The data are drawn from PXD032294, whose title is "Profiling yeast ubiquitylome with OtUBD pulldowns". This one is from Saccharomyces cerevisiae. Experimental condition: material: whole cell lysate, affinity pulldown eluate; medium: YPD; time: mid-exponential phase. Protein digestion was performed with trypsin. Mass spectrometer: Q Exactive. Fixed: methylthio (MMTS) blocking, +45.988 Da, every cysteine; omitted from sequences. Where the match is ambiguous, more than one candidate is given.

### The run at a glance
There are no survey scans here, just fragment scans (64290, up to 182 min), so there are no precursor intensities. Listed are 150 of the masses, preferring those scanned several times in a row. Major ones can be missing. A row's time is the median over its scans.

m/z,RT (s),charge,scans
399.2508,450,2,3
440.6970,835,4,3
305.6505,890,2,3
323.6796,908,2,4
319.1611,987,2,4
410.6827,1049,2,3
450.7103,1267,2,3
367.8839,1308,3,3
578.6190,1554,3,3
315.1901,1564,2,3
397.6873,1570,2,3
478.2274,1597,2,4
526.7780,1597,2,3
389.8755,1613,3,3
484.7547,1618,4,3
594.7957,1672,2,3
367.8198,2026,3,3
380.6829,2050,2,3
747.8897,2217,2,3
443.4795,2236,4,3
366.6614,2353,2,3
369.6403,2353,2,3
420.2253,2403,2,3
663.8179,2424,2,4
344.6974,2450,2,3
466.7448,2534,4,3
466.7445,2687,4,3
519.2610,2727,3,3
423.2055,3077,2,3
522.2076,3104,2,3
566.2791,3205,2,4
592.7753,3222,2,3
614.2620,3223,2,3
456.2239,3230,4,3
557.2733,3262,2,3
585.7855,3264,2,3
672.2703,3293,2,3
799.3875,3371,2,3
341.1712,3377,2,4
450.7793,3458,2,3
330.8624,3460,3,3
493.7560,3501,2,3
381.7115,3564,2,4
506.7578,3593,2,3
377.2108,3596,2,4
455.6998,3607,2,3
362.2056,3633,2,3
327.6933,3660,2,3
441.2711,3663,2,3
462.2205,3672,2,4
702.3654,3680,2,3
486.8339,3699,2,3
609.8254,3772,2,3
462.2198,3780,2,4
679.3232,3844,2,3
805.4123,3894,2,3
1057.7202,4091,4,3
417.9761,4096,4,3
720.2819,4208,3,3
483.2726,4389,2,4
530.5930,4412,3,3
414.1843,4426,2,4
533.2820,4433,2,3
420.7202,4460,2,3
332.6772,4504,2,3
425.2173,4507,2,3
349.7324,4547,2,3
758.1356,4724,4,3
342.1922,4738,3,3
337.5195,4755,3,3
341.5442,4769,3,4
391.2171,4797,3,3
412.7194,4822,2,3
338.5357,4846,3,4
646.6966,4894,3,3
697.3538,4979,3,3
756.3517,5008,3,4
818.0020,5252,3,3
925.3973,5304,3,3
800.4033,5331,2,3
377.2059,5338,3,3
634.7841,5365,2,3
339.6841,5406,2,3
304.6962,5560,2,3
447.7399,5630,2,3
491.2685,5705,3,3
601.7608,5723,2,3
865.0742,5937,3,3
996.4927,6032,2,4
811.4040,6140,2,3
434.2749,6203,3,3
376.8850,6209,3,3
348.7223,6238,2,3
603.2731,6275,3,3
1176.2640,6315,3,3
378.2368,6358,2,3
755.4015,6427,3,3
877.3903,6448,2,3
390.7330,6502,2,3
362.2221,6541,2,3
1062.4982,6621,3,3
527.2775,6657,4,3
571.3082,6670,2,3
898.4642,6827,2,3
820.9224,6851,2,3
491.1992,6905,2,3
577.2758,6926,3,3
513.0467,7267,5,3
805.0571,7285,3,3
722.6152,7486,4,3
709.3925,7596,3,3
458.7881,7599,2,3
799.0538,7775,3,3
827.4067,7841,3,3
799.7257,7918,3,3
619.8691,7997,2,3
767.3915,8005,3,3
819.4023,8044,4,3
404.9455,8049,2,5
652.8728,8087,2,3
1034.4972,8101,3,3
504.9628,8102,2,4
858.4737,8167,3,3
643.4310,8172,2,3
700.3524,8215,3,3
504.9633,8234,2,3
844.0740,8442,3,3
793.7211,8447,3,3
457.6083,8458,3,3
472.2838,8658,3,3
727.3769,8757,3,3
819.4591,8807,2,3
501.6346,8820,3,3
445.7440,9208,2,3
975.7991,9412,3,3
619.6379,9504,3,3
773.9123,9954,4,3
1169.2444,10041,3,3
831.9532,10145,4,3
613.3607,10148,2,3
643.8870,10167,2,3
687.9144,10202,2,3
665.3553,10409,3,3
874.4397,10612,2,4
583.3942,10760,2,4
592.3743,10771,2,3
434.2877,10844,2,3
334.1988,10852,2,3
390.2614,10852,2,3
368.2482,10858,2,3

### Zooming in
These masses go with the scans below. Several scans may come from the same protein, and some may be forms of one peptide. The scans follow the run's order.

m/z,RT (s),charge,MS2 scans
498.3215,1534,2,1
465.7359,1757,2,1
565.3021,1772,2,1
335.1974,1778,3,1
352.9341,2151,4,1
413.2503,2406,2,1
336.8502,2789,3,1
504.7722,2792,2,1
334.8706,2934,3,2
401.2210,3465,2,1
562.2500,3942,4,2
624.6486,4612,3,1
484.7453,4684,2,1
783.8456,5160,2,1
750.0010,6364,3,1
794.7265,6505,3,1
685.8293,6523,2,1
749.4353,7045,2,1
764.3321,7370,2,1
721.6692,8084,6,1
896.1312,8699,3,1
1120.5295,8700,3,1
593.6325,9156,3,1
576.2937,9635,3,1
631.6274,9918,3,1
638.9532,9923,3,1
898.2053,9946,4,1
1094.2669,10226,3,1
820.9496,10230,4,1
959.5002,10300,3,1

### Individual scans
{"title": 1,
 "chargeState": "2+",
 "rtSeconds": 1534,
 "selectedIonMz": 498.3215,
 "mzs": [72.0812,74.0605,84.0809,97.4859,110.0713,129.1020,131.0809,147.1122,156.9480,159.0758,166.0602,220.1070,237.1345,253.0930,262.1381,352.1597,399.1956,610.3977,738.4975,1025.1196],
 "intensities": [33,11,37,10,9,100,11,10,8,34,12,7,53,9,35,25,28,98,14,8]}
Marked peaks: [(147.1122, "y1 +K"), (610.3977, "y5"), (738.4975, "y6 +K"), (159.0758, "b2 +SA"), (129.1020, "y1-H2O"), (131.0809, "a2"), (72.0812, "imm. V"), (84.0809, "imm. K-NH3")]
Putative peptide: SAVKPRPLK (prob. 99%)

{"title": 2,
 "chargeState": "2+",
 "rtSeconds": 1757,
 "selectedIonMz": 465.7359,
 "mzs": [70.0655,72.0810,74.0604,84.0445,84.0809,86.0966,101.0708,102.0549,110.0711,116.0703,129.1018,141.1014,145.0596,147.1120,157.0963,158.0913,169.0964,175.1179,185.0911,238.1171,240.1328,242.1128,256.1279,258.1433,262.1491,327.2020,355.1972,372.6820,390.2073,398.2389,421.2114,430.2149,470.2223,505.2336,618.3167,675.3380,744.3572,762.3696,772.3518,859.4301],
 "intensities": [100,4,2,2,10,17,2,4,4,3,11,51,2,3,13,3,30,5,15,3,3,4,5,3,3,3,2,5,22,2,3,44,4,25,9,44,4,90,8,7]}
Marked peaks: [(175.1179, "y1 +R"), (262.1491, "y2 +S"), (390.2073, "y3 +Q"), (505.2336, "y4 +D"), (618.3167, "y5 +L"), (675.3380, "y6 +G"), (762.3696, "y7 +S"), (859.4301, "y8 +P"), (430.2149, "y8 2+"), (169.0964, "b2 +AP"), (256.1279, "b3 +S"), (158.0913, "y1-NH3"), (744.3572, "y7-H2O"), (372.6820, "y7-H2O 2+"), (421.2114, "y8-H2O 2+"), (238.1171, "b3-H2O"), (141.1014, "a2"), (145.0596, "int SG"), (157.0963, "int PS-CO"), (185.0911, "int PS"), (240.1328, "int SGL-H2O"), (242.1128, "int PSG"), (258.1433, "int SGL"), (355.1972, "int PSGL"), (470.2223, "int PSGLD"), (70.0655, "imm. P"), (84.0445, "imm. Q-NH3"), (86.0966, "imm. L/I"), (101.0708, "imm. Q")]
Putative peptide: APSGLDQSR (prob. 99%)

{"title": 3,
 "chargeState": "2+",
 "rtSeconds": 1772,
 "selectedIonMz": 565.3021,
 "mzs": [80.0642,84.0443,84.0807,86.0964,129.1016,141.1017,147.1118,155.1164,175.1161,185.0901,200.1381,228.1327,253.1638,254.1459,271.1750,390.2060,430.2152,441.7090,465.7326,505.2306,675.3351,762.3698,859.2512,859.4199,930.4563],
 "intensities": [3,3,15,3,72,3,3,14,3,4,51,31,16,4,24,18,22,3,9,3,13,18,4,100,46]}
Relative to scan 2, the neutral mass is about 199.13 Da heavier. The peaks in common include scan 2's y1, y3, y4, y6, y7, y8 and y8 2+.
Marked peaks: [(175.1161, "y1 +R"), (390.2060, "y3 +QS"), (505.2306, "y4 +D"), (675.3351, "y6 +GL"), (762.3698, "y7 +S"), (859.4199, "y8 +P"), (430.2152, "y8 2+"), (930.4563, "y9 +A"), (465.7326, "y9 2+"), (200.1381, "b2 +AK"), (271.1750, "b3 +A"), (228.1327, "b5 2+ +PS"), (253.1638, "b3-H2O"), (254.1459, "b3-NH3"), (185.0901, "int PS"), (84.0443, "imm. Q-NH3"), (84.0807, "imm. K-NH3"), (86.0964, "imm. L/I")]
Putative peptide: AKAPSGLDQSR (prob. 99%)

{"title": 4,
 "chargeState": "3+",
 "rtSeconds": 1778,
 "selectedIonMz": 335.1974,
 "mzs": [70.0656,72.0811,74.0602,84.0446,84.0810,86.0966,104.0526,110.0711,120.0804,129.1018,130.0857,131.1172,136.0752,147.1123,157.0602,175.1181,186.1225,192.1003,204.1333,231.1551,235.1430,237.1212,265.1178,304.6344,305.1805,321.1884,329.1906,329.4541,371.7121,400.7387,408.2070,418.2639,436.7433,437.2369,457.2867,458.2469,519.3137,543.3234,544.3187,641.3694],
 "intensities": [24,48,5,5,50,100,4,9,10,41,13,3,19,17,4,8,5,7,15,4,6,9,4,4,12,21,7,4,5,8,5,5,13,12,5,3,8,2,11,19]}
Marked peaks: [(147.1123, "y1 +K"), (74.0602, "y1 2+"), (305.1805, "y3 +SA"), (418.2639, "y4 +L"), (129.1018, "y1-H2O"), (130.0857, "y1-NH3"), (329.1906, "p-H2O 3+"), (84.0446, "imm. E-H2O"), (84.0810, "imm. K-NH3"), (86.0966, "imm. L/I")]
Putative peptide: KLESQLSAK (prob. 85%)

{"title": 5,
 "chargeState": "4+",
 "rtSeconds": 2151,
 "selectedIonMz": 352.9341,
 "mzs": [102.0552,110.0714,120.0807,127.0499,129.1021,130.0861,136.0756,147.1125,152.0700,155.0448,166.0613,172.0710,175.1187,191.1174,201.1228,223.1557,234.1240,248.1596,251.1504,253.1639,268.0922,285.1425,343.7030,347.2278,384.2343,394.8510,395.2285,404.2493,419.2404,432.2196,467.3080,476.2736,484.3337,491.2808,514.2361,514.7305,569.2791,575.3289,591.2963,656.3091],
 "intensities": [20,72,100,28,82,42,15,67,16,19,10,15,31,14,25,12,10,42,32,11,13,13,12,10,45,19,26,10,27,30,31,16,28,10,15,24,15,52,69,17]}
Marked peaks: [(175.1187, "y1 +R"), (432.2196, "y3 +QE"), (569.2791, "y4 +H"), (285.1425, "y4 2+"), (656.3091, "y5 +S"), (394.8510, "y10 3+"), (514.2361, "y9-H2O 2+"), (514.7305, "y9-NH3 2+"), (102.0552, "imm. E"), (110.0714, "imm. H"), (120.0807, "imm. F")]
Putative peptide: LLHQGGFSHQER (prob. 90%)

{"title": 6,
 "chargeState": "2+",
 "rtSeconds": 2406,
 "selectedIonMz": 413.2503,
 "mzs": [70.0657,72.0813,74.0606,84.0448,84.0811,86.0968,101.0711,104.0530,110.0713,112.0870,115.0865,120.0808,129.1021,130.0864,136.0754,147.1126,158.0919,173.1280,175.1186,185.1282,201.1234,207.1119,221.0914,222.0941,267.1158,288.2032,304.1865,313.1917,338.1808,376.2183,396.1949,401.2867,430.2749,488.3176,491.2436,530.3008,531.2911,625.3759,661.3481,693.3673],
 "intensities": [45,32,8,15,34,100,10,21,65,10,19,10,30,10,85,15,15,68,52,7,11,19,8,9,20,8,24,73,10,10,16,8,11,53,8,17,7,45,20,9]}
Marked peaks: [(175.1186, "y1 +R"), (288.2032, "y2 +L"), (401.2867, "y3 +I"), (488.3176, "y4 +S"), (625.3759, "y5 +H"), (313.1917, "y5 2+"), (201.1234, "b2 +TV"), (338.1808, "b3 +H"), (158.0919, "y1-NH3"), (304.1865, "y5-H2O 2+"), (74.0606, "a1"), (173.1280, "a2"), (72.0813, "imm. V"), (86.0968, "imm. L/I"), (110.0713, "imm. H"), (112.0870, "imm. R-NH3")]
Putative peptide: TVHSILR (prob. 99%)

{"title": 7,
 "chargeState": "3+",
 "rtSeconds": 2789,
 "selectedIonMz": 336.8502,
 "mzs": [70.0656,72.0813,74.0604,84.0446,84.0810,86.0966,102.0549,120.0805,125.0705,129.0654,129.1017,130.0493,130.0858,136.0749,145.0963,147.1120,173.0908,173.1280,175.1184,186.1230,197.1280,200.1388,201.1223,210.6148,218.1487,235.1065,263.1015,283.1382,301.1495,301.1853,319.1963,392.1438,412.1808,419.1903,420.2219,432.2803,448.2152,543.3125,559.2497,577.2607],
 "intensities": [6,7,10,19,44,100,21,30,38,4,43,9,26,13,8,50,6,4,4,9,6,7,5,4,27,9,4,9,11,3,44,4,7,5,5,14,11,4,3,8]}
Marked peaks: [(147.1120, "y1 +K"), (74.0604, "y1 2+"), (218.1487, "y2 +A"), (319.1963, "y3 +T"), (432.2803, "y4 +I"), (186.1230, "b2 +GK"), (301.1495, "b3 +D"), (448.2152, "b4 +F"), (577.2607, "b5 +E"), (129.1017, "y1-H2O"), (130.0858, "y1-NH3"), (200.1388, "y2-H2O"), (201.1223, "y2-NH3"), (301.1853, "y3-H2O"), (543.3125, "y5-H2O"), (283.1382, "b3-H2O"), (559.2497, "b5-H2O"), (420.2219, "a4"), (145.0963, "int TA-CO"), (173.0908, "int TA"), (235.1065, "int DF-CO"), (263.1015, "int DF"), (392.1438, "int DFE"), (84.0446, "imm. E-H2O"), (84.0810, "imm. K-NH3"), (86.0966, "imm. L/I"), (102.0549, "imm. E"), (120.0805, "imm. F")]
Putative peptide: GKDFEITAK (prob. 99%)

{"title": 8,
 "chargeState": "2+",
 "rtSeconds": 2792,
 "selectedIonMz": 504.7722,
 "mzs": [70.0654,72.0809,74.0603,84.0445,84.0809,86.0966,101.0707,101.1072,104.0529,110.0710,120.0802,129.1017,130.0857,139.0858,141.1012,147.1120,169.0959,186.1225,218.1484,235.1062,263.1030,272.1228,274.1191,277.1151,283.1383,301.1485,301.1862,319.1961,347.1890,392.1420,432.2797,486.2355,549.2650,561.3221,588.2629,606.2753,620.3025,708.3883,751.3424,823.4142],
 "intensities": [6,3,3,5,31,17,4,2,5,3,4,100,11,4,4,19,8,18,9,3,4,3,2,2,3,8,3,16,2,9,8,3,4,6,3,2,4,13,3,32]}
Same neutral mass as scan 7, in a different charge state and at about the same time. Recurring here: scan 7's b2, b3, y1, y2, y3 and y4.
Marked peaks: [(147.1120, "y1 +K"), (218.1484, "y2 +A"), (319.1961, "y3 +T"), (432.2797, "y4 +I"), (561.3221, "y5 +E"), (708.3883, "y6 +F"), (823.4142, "y7 +D"), (186.1225, "b2 +GK"), (301.1485, "b3 +D"), (129.1017, "y1-H2O"), (130.0857, "y1-NH3"), (301.1862, "y3-H2O"), (169.0959, "b2-NH3"), (283.1383, "b3-H2O"), (235.1062, "int DF-CO"), (263.1030, "int DF"), (277.1151, "int FE"), (392.1420, "int DFE"), (74.0603, "imm. T"), (84.0445, "imm. E-H2O"), (84.0809, "imm. K-NH3"), (86.0966, "imm. L/I"), (101.1072, "imm. K"), (120.0802, "imm. F")]
Putative peptide: GKDFEITAK (prob. 99%)

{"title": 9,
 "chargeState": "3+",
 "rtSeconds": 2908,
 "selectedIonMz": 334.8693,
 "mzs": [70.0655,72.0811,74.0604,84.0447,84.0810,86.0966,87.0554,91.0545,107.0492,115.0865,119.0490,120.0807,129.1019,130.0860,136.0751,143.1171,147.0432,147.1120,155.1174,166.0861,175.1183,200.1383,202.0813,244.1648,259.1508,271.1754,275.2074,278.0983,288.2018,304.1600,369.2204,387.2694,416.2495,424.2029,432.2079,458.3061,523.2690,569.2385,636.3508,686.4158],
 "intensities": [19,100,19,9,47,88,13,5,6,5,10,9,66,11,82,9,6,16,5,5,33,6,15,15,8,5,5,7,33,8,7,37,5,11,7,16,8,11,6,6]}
Marked peaks: [(175.1183, "y1 +R"), (288.2018, "y2 +L"), (387.2694, "y3 +V"), (458.3061, "y4 +A"), (686.4158, "y6 +DI"), (432.2079, "b4"), (271.1754, "y2-NH3"), (74.0604, "a1"), (72.0811, "imm. V"), (84.0810, "imm. K-NH3"), (86.0966, "imm. L/I")]
Putative peptide: TSKDIAVLR (prob. 99%)

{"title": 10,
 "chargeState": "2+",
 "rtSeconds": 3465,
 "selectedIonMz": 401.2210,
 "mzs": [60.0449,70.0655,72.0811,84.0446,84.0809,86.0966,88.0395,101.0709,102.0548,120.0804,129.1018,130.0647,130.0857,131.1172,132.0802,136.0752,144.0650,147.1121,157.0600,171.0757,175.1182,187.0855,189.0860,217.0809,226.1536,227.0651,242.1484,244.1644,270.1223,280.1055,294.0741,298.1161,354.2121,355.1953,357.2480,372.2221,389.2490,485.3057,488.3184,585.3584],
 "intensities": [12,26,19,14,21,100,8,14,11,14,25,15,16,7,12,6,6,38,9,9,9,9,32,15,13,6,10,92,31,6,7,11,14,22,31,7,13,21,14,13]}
Marked peaks: [(147.1121, "y1 +K"), (357.2480, "y3 +PL"), (585.3584, "y5 +ID"), (217.0809, "b2 +SE"), (129.1018, "y1-H2O"), (130.0857, "y1-NH3"), (60.0449, "a1"), (189.0860, "a2"), (70.0655, "imm. P"), (84.0446, "imm. E-H2O"), (84.0809, "imm. K-NH3"), (86.0966, "imm. L/I"), (88.0395, "imm. D"), (102.0548, "imm. E")]
Putative peptide: SEIDPLK (prob. 85%)

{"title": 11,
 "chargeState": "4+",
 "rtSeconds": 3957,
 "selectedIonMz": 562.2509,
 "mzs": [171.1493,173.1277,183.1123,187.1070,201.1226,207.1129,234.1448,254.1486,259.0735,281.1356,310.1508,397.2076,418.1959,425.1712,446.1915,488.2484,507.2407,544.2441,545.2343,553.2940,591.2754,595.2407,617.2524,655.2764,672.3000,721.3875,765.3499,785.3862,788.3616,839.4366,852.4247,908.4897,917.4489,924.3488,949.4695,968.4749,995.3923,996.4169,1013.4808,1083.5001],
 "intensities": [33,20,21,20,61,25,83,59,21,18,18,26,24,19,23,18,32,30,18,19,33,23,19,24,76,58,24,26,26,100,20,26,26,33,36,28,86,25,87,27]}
Marked peaks: [(234.1448, "y2 +SK"), (397.2076, "y3 +Y"), (544.2441, "y4 +M[+15.9949]"), (672.3000, "y5 +Q"), (785.3862, "y6 +L"), (1013.4808, "y8 +PM"), (507.2407, "y8 2+"), (446.1915, "b5"), (924.3488, "b9"), (995.3923, "b10 +A"), (617.2524, "b12 2+ +HT"), (655.2764, "y5-NH3"), (721.3875, "y6-CH4SO"), (852.4247, "y7-CH4SO"), (418.1959, "a5"), (310.1508, "int AHT")]
Putative peptide: GGGHHSFEDAHTPMLQM[+15.9949]YSK (prob. 90%)

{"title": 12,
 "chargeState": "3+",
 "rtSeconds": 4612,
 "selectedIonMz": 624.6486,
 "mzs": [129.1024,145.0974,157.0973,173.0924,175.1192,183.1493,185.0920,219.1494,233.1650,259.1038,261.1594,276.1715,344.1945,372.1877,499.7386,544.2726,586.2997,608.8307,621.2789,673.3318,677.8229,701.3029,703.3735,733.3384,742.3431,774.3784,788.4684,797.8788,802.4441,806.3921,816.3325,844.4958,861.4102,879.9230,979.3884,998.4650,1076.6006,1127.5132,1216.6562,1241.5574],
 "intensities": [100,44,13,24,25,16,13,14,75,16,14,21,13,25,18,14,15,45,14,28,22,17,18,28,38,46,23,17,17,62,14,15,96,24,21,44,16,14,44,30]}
Marked peaks: [(175.1192, "y1 +R"), (586.2997, "y4 +YTF"), (673.3318, "y5 +S"), (774.3784, "y6 +T"), (861.4102, "y7 +S"), (998.4650, "y8 +H"), (499.7386, "y8 2+"), (1127.5132, "y9 +E"), (1241.5574, "y10 +N"), (621.2789, "y10 2+"), (677.8229, "y11 2+ +I"), (742.3431, "y12 2+ +E"), (806.3921, "y13 2+ +K"), (879.9230, "y14 2+ +F"), (261.1594, "b2 +IF"), (733.3384, "y12-H2O 2+"), (797.8788, "y13-NH3 2+"), (233.1650, "a2"), (276.1715, "int FK")]
Putative peptide: IFKEINEHSTSYTFR (prob. 99%)

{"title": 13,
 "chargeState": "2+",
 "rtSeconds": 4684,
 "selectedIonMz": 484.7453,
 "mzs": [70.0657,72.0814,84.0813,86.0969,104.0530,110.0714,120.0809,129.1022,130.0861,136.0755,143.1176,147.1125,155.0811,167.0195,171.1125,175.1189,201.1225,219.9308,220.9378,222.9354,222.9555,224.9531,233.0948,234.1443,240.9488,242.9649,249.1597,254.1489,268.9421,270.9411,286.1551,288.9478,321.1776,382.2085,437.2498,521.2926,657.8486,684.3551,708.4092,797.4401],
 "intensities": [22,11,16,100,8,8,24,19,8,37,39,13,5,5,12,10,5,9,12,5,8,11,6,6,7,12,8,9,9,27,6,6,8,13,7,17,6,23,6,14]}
Marked peaks: [(175.1189, "y1 +R"), (708.4092, "y6"), (233.0948, "a2"), (72.0814, "imm. V"), (104.0530, "imm. M"), (120.0809, "imm. F")]
Putative peptide: METVSFVR (prob. 60%)

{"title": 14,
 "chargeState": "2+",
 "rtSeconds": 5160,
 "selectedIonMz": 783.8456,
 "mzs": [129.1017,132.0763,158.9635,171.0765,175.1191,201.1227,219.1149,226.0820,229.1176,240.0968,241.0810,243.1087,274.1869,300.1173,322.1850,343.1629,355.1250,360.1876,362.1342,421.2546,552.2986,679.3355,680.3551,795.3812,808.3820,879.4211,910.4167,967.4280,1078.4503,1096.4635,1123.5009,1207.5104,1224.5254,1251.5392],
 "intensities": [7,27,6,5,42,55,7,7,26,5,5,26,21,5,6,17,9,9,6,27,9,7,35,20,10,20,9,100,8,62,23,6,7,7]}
Marked peaks: [(175.1191, "y1 +R"), (274.1869, "y2 +V"), (421.2546, "y3 +F"), (552.2986, "y4 +M"), (680.3551, "y5 +Q"), (795.3812, "y6 +D"), (910.4167, "y7 +D"), (967.4280, "y8 +G"), (1096.4635, "y9 +E"), (1224.5254, "y10 +Q"), (229.1176, "b2 +DL"), (343.1629, "b3 +N"), (1078.4503, "y9-H2O"), (1207.5104, "y10-NH3"), (201.1227, "a2"), (243.1087, "int NQ")]
Putative peptide: DLNQEGDDQMFVR (prob. 99%)
Another precursor seems to contribute: STEQDEAEDEIFR [z=2] - y2 322.1850, y5 679.3355, y6 808.3820, y7 879.4211, y10 1251.5392

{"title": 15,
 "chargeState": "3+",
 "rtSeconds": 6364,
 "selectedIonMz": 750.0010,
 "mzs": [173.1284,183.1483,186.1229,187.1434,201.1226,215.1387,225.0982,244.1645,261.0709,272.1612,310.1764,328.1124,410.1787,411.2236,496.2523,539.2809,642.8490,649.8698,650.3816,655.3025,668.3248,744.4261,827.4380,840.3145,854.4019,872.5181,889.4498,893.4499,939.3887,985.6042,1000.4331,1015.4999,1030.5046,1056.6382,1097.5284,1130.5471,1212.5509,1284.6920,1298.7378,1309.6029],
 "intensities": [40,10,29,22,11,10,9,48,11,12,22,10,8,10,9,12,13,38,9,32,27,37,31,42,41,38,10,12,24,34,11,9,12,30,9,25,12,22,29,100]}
Marked peaks: [(310.1764, "y2 +YK"), (411.2236, "y3 +T"), (539.2809, "y4 +Q"), (668.3248, "y5 +E"), (854.4019, "y6 +W"), (1097.5284, "y8 +DK"), (1212.5509, "y9 +D"), (1309.6029, "y10 +P"), (655.3025, "y10 2+"), (840.3145, "b8"), (939.3887, "b9 +V"), (261.0709, "b2-NH3"), (328.1124, "int PDD")]
Putative peptide: KCIAACTGVPDDKWEQTYK (prob. 99%)
Another precursor seems to contribute: SLGGGAALKDIEIVR [z=2] - b2 201.1226, y6 744.4261, y7 872.5181, y8 985.6042, y9 1056.6382, y13 1298.7378

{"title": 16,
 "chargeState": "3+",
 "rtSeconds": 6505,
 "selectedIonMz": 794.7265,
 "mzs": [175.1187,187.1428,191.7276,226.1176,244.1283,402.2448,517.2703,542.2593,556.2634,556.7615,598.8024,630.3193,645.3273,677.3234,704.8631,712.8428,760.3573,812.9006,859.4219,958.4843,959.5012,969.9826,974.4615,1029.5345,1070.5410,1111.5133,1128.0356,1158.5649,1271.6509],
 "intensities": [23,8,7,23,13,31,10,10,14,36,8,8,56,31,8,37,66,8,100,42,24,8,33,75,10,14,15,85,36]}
Marked peaks: [(175.1187, "y1 +R"), (402.2448, "y3 +VQ"), (517.2703, "y4 +D"), (645.3273, "y5 +Q"), (760.3573, "y6 +D"), (859.4219, "y7 +V"), (958.4843, "y8 +V"), (1029.5345, "y9 +A"), (1158.5649, "y10 +E"), (1271.6509, "y11 +L"), (704.8631, "y12 2+ +H"), (812.9006, "y14 2+ +SE"), (969.9826, "y16 2+ +WQ"), (244.1283, "b2 +KD"), (630.3193, "b5 +SLW"), (974.4615, "b8 +QSE"), (1111.5133, "b9 +H"), (556.2634, "b9 2+"), (677.3234, "b11 2+ +LE"), (712.8428, "b12 2+ +A"), (226.1176, "b2-H2O")]
Putative peptide: KDSLWQSEHLEAVVDQDVQR (prob. 99%)

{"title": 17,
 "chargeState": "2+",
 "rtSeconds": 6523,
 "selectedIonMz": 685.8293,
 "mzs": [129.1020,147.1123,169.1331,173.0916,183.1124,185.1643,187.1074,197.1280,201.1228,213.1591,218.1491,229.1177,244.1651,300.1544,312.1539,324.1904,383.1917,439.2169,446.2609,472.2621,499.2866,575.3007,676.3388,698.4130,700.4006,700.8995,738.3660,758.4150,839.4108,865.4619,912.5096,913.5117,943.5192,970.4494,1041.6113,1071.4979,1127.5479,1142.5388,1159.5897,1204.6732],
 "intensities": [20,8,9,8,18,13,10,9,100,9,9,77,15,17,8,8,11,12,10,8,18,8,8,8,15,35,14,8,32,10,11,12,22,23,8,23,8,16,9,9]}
Marked peaks: [(147.1123, "y1 +K"), (218.1491, "y2 +A"), (446.2609, "y4 +EV"), (575.3007, "y5 +E"), (738.3660, "y6 +Y"), (839.4108, "y7 +T"), (970.4494, "y8 +M"), (1071.4979, "y9 +T"), (1142.5388, "y10 +A"), (229.1177, "b2 +DL"), (300.1544, "b3 +A"), (129.1020, "y1-H2O"), (383.1917, "b4-H2O"), (201.1228, "a2"), (173.0916, "int AT")]
Putative peptide: DLATMTYEEVAK (prob. 99%)

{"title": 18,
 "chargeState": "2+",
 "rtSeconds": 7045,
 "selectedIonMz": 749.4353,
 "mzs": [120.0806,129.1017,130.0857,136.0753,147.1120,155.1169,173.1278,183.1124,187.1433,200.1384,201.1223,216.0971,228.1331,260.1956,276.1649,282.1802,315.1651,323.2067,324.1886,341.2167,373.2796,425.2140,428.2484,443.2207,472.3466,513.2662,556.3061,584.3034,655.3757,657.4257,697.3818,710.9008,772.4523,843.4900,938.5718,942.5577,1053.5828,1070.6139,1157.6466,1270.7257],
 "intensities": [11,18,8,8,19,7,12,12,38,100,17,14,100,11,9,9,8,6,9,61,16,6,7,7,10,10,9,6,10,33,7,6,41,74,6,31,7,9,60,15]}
Marked peaks: [(147.1120, "y1 +K"), (260.1956, "y2 +I"), (373.2796, "y3 +L"), (472.3466, "y4 +V"), (657.4257, "y6 +GQ"), (772.4523, "y7 +N[+0.9840]"), (843.4900, "y8 +A"), (942.5577, "y9 +V"), (1070.6139, "y10 +Q"), (1157.6466, "y11 +S"), (1270.7257, "y12 +I"), (228.1331, "b2 +NL"), (341.2167, "b3 +I"), (428.2484, "b4 +S"), (556.3061, "b5 +Q"), (655.3757, "b6 +V"), (129.1017, "y1-H2O"), (130.0857, "y1-NH3"), (1053.5828, "y10-NH3"), (323.2067, "b3-H2O"), (324.1886, "b3-NH3"), (200.1384, "a2"), (173.1278, "int IS-CO"), (183.1124, "int IS-H2O"), (201.1223, "int IS"), (216.0971, "int SQ"), (315.1651, "int SQV")]
Putative peptide: NLISQVAN[+0.9840]GQVLIK (prob. 99%)

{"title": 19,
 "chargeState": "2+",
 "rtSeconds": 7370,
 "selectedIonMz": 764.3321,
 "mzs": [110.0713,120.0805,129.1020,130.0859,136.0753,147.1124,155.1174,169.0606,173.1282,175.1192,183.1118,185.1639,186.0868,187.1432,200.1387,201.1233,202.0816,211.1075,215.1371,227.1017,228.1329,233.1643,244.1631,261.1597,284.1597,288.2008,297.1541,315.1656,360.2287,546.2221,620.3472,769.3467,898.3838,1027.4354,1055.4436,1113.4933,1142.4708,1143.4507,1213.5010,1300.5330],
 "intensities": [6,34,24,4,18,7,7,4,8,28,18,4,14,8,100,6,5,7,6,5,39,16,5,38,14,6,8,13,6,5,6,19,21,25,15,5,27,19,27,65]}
Marked peaks: [(175.1192, "y1 +R"), (288.2008, "y2 +I"), (620.3472, "y5 +FNA"), (769.3467, "y6 +C"), (898.3838, "y7 +E"), (1027.4354, "y8 +E"), (1142.4708, "y9 +D"), (1213.5010, "y10 +A"), (1300.5330, "y11 +S"), (228.1329, "b2 +NL"), (315.1656, "b3 +S"), (211.1075, "b2-NH3"), (297.1541, "b3-H2O"), (200.1387, "a2"), (173.1282, "int LS-CO"), (183.1118, "int LS-H2O"), (186.0868, "int NA"), (201.1233, "int LS"), (120.0805, "imm. F")]
Putative peptide: NLSADEECFNAIR (prob. 99%)

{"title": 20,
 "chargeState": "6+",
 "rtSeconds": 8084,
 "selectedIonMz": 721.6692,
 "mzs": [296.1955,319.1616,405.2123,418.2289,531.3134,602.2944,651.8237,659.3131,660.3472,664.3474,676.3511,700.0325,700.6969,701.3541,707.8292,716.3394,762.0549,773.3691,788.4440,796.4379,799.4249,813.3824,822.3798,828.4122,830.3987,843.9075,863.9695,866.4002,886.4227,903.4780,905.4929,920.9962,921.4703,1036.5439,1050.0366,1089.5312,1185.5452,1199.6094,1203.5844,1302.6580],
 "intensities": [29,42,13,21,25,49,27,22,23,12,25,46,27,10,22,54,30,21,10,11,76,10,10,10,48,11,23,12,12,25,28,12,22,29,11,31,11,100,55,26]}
Marked peaks: no ion series assigned
Putative peptide: no reliable match

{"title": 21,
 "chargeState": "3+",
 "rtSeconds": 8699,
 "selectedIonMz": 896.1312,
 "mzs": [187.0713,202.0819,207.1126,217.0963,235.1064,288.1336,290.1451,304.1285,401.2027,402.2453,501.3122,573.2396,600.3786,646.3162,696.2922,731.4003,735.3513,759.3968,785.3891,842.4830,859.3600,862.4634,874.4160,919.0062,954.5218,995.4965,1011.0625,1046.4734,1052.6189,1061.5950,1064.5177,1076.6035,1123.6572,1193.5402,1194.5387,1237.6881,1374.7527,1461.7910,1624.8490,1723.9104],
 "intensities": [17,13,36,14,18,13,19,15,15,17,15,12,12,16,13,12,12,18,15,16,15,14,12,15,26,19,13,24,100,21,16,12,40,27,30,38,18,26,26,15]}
Marked peaks: [(402.2453, "y3 +NLR"), (501.3122, "y4 +V"), (600.3786, "y5 +V"), (842.4830, "y7 +NQ"), (1052.6189, "y9 +PL"), (1123.6572, "y10 +A"), (1237.6881, "y11 +N"), (1374.7527, "y12 +H"), (1461.7910, "y13 +S"), (731.4003, "y13 2+"), (1624.8490, "y14 +Y"), (1723.9104, "y15 +V"), (862.4634, "y15 2+"), (919.0062, "y16 2+ +I"), (954.5218, "y17 2+ +A"), (1011.0625, "y18 2+ +L"), (1061.5950, "y19 2+ +T"), (235.1064, "b2 +FS"), (217.0963, "b2-H2O"), (304.1285, "b3-H2O"), (207.1126, "a2"), (202.0819, "int SN")]
Putative peptide: FSSNETLAIVYSHNAPLNQVVNLR (prob. 90%)

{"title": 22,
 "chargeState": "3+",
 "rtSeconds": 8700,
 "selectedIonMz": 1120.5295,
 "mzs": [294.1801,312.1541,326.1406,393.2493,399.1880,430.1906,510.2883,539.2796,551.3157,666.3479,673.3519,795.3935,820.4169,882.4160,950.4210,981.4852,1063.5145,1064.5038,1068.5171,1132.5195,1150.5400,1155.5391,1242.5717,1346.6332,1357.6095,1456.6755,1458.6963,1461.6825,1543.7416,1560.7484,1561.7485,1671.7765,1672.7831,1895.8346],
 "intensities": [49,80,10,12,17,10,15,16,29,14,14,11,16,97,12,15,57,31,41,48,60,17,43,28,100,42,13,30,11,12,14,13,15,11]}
Marked peaks: [(294.1801, "y2 +FK"), (393.2493, "y3 +V"), (551.3157, "y5 +SA"), (666.3479, "y6 +D"), (795.3935, "y7 +E"), (882.4160, "y8 +S"), (981.4852, "y9 +V"), (1068.5171, "y10 +S"), (1155.5391, "y11 +S"), (1242.5717, "y12 +S"), (1357.6095, "y13 +D"), (1456.6755, "y14 +V"), (1671.7765, "y16 +SQ"), (510.2883, "b5"), (673.3519, "b6 +Y"), (820.4169, "b7 +F"), (1063.5145, "b10 +GGE"), (1150.5400, "b11 +S"), (1461.6825, "b14 +PVD"), (1560.7484, "b15 +V"), (1132.5195, "b11-H2O"), (312.1541, "int PVD"), (399.1880, "int SPVD"), (430.1906, "int DVQS"), (539.2796, "int PVDVQ"), (1561.7485, "b15 13C"), (1672.7831, "y16 13C")]
Putative peptide: IPAVEYFGGESPVDVQSQVDSSSVSEDSAVFK (prob. 99%)

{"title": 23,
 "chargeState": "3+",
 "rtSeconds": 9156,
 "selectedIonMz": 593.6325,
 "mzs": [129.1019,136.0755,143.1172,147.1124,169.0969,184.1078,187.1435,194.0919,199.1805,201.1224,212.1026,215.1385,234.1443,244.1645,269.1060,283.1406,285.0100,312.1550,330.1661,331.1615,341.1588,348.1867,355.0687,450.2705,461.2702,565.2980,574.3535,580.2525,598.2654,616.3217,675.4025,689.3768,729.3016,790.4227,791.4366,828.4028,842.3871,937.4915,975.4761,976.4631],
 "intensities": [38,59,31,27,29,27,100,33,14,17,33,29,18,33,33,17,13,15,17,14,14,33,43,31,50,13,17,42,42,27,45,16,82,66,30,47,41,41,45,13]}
Marked peaks: [(147.1124, "y1 +K"), (234.1443, "y2 +S"), (348.1867, "y3 +N"), (461.2702, "y4 +L"), (574.3535, "y5 +L"), (675.4025, "y6 +T"), (790.4227, "y7 +D"), (937.4915, "y8 +F"), (269.1060, "b2 +MH"), (598.2654, "b5 +ESI"), (729.3016, "b6 +M"), (842.3871, "b7 +L"), (129.1019, "y1-H2O"), (331.1615, "y3-NH3"), (580.2525, "b5-H2O"), (187.1435, "int TL-CO"), (201.1224, "int SI"), (215.1385, "int TL"), (312.1550, "int ESI-H2O"), (330.1661, "int ESI")]
Putative peptide: MHESIMLFDTLLNSK (prob. 99%)

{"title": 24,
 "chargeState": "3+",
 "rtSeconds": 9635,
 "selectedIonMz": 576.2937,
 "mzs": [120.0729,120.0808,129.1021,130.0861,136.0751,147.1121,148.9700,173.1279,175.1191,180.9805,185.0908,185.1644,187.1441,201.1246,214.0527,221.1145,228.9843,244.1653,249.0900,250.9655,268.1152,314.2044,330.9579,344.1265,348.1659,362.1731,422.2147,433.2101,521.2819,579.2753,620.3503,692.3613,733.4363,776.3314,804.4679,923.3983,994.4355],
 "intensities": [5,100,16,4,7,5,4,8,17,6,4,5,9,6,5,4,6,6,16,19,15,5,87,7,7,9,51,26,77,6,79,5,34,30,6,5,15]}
Marked peaks: [(175.1191, "y1 +R"), (422.2147, "y3 +GW[+3.9949]"), (521.2819, "y4 +V"), (620.3503, "y5 +V"), (733.4363, "y6 +I"), (804.4679, "y7 +A"), (249.0900, "b2 +TM[+15.9949]"), (362.1731, "b3 +L"), (433.2101, "b4 +A"), (776.3314, "b7 +PMD"), (923.3983, "b8 +F"), (994.4355, "b9 +A"), (348.1659, "y2-NH3"), (185.0908, "b2-CH4SO"), (344.1265, "int PMD"), (120.0808, "imm. F")]
Putative peptide: TM[+15.9949]LAPMDFAIVVGW[+3.9949]R (prob. 90%)

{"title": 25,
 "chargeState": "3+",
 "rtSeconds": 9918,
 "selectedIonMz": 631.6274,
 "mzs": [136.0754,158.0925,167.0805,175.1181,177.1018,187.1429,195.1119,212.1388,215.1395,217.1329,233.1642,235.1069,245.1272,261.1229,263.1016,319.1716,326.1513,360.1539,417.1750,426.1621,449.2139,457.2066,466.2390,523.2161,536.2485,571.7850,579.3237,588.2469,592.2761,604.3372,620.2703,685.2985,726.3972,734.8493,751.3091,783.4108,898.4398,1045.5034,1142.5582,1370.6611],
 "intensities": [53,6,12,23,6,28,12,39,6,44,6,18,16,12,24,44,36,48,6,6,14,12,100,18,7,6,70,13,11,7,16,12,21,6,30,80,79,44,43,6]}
Marked peaks: [(175.1181, "y1 +R"), (319.1716, "y3 +GS"), (466.2390, "y4 +F"), (579.3237, "y5 +L"), (726.3972, "y6 +F"), (783.4108, "y7 +G"), (898.4398, "y8 +D"), (1045.5034, "y9 +F"), (1142.5582, "y10 +P"), (571.7850, "y10 2+"), (1370.6611, "y12 +PM"), (263.1016, "b2 +FD"), (426.1621, "b3 +Y"), (523.2161, "b4 +P"), (620.2703, "b5 +P"), (751.3091, "b6 +M"), (158.0925, "y1-NH3"), (449.2139, "y4-NH3"), (235.1069, "a2"), (592.2761, "a5"), (195.1119, "int PP"), (217.1329, "int PF-CO"), (245.1272, "int PF"), (261.1229, "int YP"), (326.1513, "int PPM"), (360.1539, "int PFD"), (417.1750, "int PFDG"), (588.2469, "int PMPFD"), (685.2985, "int PPMPFD"), (136.0754, "imm. Y")]
Putative peptide: FDYPPMPFDGFLFGSR (prob. 99%)

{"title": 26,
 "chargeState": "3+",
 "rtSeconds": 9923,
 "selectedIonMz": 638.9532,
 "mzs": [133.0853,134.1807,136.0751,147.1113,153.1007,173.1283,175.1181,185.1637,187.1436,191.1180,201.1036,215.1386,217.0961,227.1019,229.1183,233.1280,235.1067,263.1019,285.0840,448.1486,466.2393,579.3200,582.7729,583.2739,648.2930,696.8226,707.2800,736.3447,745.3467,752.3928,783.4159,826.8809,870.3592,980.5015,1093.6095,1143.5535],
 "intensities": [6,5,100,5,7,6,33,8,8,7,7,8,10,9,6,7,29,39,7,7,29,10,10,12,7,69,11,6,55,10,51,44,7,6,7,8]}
Relative to scan 25, the neutral mass is about 21.98 Da heavier. The peaks in common include scan 25's b2, y1, y4, y5 and y7. Shifted by that mass, divided by the ion's charge: scan 25's y10 2+ to 582.7729.
Marked peaks: [(175.1181, "y1 +R"), (466.2393, "y4 +FGS"), (579.3200, "y5 +L"), (783.4159, "y7 +GF"), (582.7729, "y10 2+ +PFD[+21.9819]"), (648.2930, "y11 2+ +M"), (696.8226, "y12 2+ +P"), (745.3467, "y13 2+ +P"), (826.8809, "y14 2+ +Y"), (263.1019, "b2 +FD"), (736.3447, "y13-H2O 2+"), (235.1067, "a2"), (285.0840, "int FD[+21.9819]"), (707.2800, "int PPMPFD[+21.9819]"), (136.0751, "imm. Y"), (583.2739, "y10 2+ 13C")]
Putative peptide: FDYPPMPFDGFLFGSR, carrying a sodium ion in place of a proton (+21.982 Da) at an undetermined site (prob. 90%)

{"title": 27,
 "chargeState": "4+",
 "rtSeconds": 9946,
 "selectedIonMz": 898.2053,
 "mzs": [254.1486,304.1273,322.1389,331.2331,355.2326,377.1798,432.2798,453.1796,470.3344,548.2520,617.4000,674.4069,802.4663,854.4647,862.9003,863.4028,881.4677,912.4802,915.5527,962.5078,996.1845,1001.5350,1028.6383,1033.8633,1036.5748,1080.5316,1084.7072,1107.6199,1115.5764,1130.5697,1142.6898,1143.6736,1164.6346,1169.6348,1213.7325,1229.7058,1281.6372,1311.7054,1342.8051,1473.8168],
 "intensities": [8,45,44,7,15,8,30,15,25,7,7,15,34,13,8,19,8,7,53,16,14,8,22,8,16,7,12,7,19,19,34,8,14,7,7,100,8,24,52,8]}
Marked peaks: [(1001.5350, "y9"), (1115.5764, "y10 +N"), (1311.7054, "y12 +PV"), (862.9003, "b15 2+")]
Putative peptide: ADNHFKDTYGFSILDIVIN[+0.9840]NPVNLTIHFGGEK (prob. 20%); alternatively ADNHFKDTYGFSILDIVINN[+0.9840]PVNLTIHFGGEK (prob. 15%); alternatively ADN[+0.9840]HFKDTYGFSILDIVINNPVNLTIHFGGEK (prob. 10%); alternatively ADNHFKDTYGFSILDIVINNPVNLTIHFGGEK as its M+1 isotope (prob. 10%)

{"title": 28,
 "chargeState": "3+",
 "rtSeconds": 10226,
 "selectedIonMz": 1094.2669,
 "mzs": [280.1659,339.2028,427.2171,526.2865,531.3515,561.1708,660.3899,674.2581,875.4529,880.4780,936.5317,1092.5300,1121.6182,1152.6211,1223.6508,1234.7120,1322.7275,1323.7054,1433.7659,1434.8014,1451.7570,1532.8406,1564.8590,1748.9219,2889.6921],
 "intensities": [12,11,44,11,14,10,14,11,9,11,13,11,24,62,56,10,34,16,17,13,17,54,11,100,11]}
Marked peaks: [(531.3515, "y5"), (660.3899, "y6 +E"), (936.5317, "y8 +YI"), (1152.6211, "y10 +SE"), (1223.6508, "y11 +A"), (1322.7275, "y12 +V"), (1451.7570, "y13 +E"), (1564.8590, "y14 +L"), (1748.9219, "y16 +PS"), (1433.7659, "b14"), (1532.8406, "b15 +V"), (339.2028, "int PIQ"), (427.2171, "int PSLE"), (526.2865, "int PSLEV")]
Putative peptide: SKGYPIQFLTIGAGVPSLEVASEYIETLGLK (prob. 90%)

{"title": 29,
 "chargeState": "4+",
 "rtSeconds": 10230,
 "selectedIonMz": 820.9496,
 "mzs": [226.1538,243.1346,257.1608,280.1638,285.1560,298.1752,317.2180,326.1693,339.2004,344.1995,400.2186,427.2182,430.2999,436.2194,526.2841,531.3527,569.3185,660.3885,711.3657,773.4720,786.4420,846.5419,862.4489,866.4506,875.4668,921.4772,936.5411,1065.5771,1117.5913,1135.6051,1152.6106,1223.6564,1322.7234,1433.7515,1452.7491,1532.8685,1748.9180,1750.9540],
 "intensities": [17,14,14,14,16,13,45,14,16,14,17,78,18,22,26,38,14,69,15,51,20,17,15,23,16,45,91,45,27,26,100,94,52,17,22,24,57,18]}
Same neutral mass as scan 28, at another charge and at about the same time. Recurring here: that scan's b15, y5, y6, y8, y10, y11, y12 and y16.
Marked peaks: [(317.2180, "y3 +GLK"), (430.2999, "y4 +L"), (531.3527, "y5 +T"), (660.3885, "y6 +E"), (773.4720, "y7 +I"), (936.5411, "y8 +Y"), (1065.5771, "y9 +E"), (1152.6106, "y10 +S"), (1223.6564, "y11 +A"), (1322.7234, "y12 +V"), (1748.9180, "y16"), (436.2194, "b4"), (921.4772, "b8"), (1135.6051, "b10 +LT"), (1433.7515, "b14"), (1532.8685, "b15 +V"), (866.4506, "y16-NH3 2+"), (1117.5913, "b10-H2O"), (243.1346, "int LE"), (280.1638, "int PSL-H2O"), (285.1560, "int GAGV"), (298.1752, "int PSL"), (339.2004, "int PIQ"), (427.2182, "int PSLE"), (526.2841, "int PSLEV")]
Putative peptide: SKGYPIQFLTIGAGVPSLEVASEYIETLGLK (prob. 99%)

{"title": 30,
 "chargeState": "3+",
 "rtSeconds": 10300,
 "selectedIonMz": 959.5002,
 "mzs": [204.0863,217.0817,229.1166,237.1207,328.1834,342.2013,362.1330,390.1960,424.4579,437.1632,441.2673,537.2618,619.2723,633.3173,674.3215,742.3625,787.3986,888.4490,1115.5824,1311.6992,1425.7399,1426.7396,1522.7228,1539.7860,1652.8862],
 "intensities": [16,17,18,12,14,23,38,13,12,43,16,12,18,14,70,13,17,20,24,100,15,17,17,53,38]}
Marked peaks: [(390.1960, "y4"), (537.2618, "y5 +F"), (674.3215, "y6 +H"), (787.3986, "y7 +I"), (888.4490, "y8 +T"), (1115.5824, "y10 +NL"), (1311.6992, "y12 +PV"), (1425.7399, "y13 +N"), (1539.7860, "y14 +N"), (1652.8862, "y15 +I"), (217.0817, "b2 +DT"), (437.1632, "b4 +YG"), (362.1330, "b3-H2O"), (229.1166, "int LD"), (328.1834, "int DIV"), (342.2013, "int ILD"), (441.2673, "int LDIV"), (1426.7396, "y13 13C")]
Putative peptide: DTYGFSILDIVINNPVNLTIHFGGEK (prob. 90%)

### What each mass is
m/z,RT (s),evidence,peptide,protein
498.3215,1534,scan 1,SAVKPRPLK,FAS1
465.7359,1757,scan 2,APSGLDQSR,FAS1
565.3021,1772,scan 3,AKAPSGLDQSR,FAS1
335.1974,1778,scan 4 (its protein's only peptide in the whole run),KLESQLSAK,MGE1 (rests on one peptide)
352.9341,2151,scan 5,LLHQGGFSHQER,GPA1
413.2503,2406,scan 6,TVHSILR,SUI2
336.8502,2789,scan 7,GKDFEITAK,FAS1
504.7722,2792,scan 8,GKDFEITAK,FAS1
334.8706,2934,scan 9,TSKDIAVLR,FAS1
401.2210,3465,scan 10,SEIDPLK,HSM3
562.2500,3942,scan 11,GGGHHSFEDAHTPMLQM[+15.9949]YSK,FAS1
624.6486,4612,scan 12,IFKEINEHSTSYTFR,FAS1
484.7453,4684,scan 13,METVSFVR (uncertain),"HSM3, if the peptide is right"
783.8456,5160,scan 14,DLNQEGDDQMFVR,GPA1
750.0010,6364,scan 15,KCIAACTGVPDDKWEQTYK,FAS1
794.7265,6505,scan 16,KDSLWQSEHLEAVVDQDVQR,FAS1
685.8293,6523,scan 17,DLATMTYEEVAK,FAS1
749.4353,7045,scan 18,NLISQVAN[+0.9840]GQVLIK,OST1
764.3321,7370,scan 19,NLSADEECFNAIR,HSM3
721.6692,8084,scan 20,unassigned,-
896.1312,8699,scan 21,FSSNETLAIVYSHNAPLNQVVNLR,OST1
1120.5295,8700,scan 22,IPAVEYFGGESPVDVQSQVDSSSVSEDSAVFK,FAS1
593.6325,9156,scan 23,MHESIMLFDTLLNSK,GPA1
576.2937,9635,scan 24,TM[+15.9949]LAPMDFAIVVGW[+3.9949]R,FAS1
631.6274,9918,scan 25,FDYPPMPFDGFLFGSR,FAS1
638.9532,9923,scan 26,"FDYPPMPFDGFLFGSR plus a sodium ion in place of a proton (+21.982 Da), site not determined",FAS1
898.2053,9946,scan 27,ADNHFKDTYGFSILDIVIN[+0.9840]NPVNLTIHFGGEK (only a guess),"FAS1, if the peptide is right"
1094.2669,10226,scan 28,SKGYPIQFLTIGAGVPSLEVASEYIETLGLK,FAS1
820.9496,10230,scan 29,SKGYPIQFLTIGAGVPSLEVASEYIETLGLK,FAS1
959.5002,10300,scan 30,DTYGFSILDIVINNPVNLTIHFGGEK,FAS1

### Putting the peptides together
- Scans 1, 2, 3, 7, 8, 9, 11, 12, 15, 16, 17, 22, 24, 25, 26, 28, 29 and 30: 15 peptides of Fatty acid synthase subunit beta (FAS1, P07149). These scans cover residues 396-406, 671-701, 737-756, 789-804, 819-837, 913-924, 1031-1050, 1097-1128, 1287-1295, 1318-1332, 1437-1445, 1700-1725, 1751-1765 and 1951-1959 of its 2051 residues. Scan 27 may belong here too.
- Scans 5, 14 and 23: 3 peptides of Guanine nucleotide-binding protein alpha-1 subunit (GPA1, P08539). These scans cover residues 63-74, 210-222 and 362-376 of its 472 residues.
- Scans 10 and 19: 2 peptides of DNA mismatch repair protein HSM3 (HSM3, P38348). These scans cover residues 107-113 and 359-371 of its 480 residues. Scan 13 may belong here too.
- Scans 18 and 21: 2 peptides of Dolichyl-diphosphooligosaccharide--protein glycosyltransferase subunit 1 (OST1, P41543). These scans cover residues 214-237 and 425-438 of its 476 residues.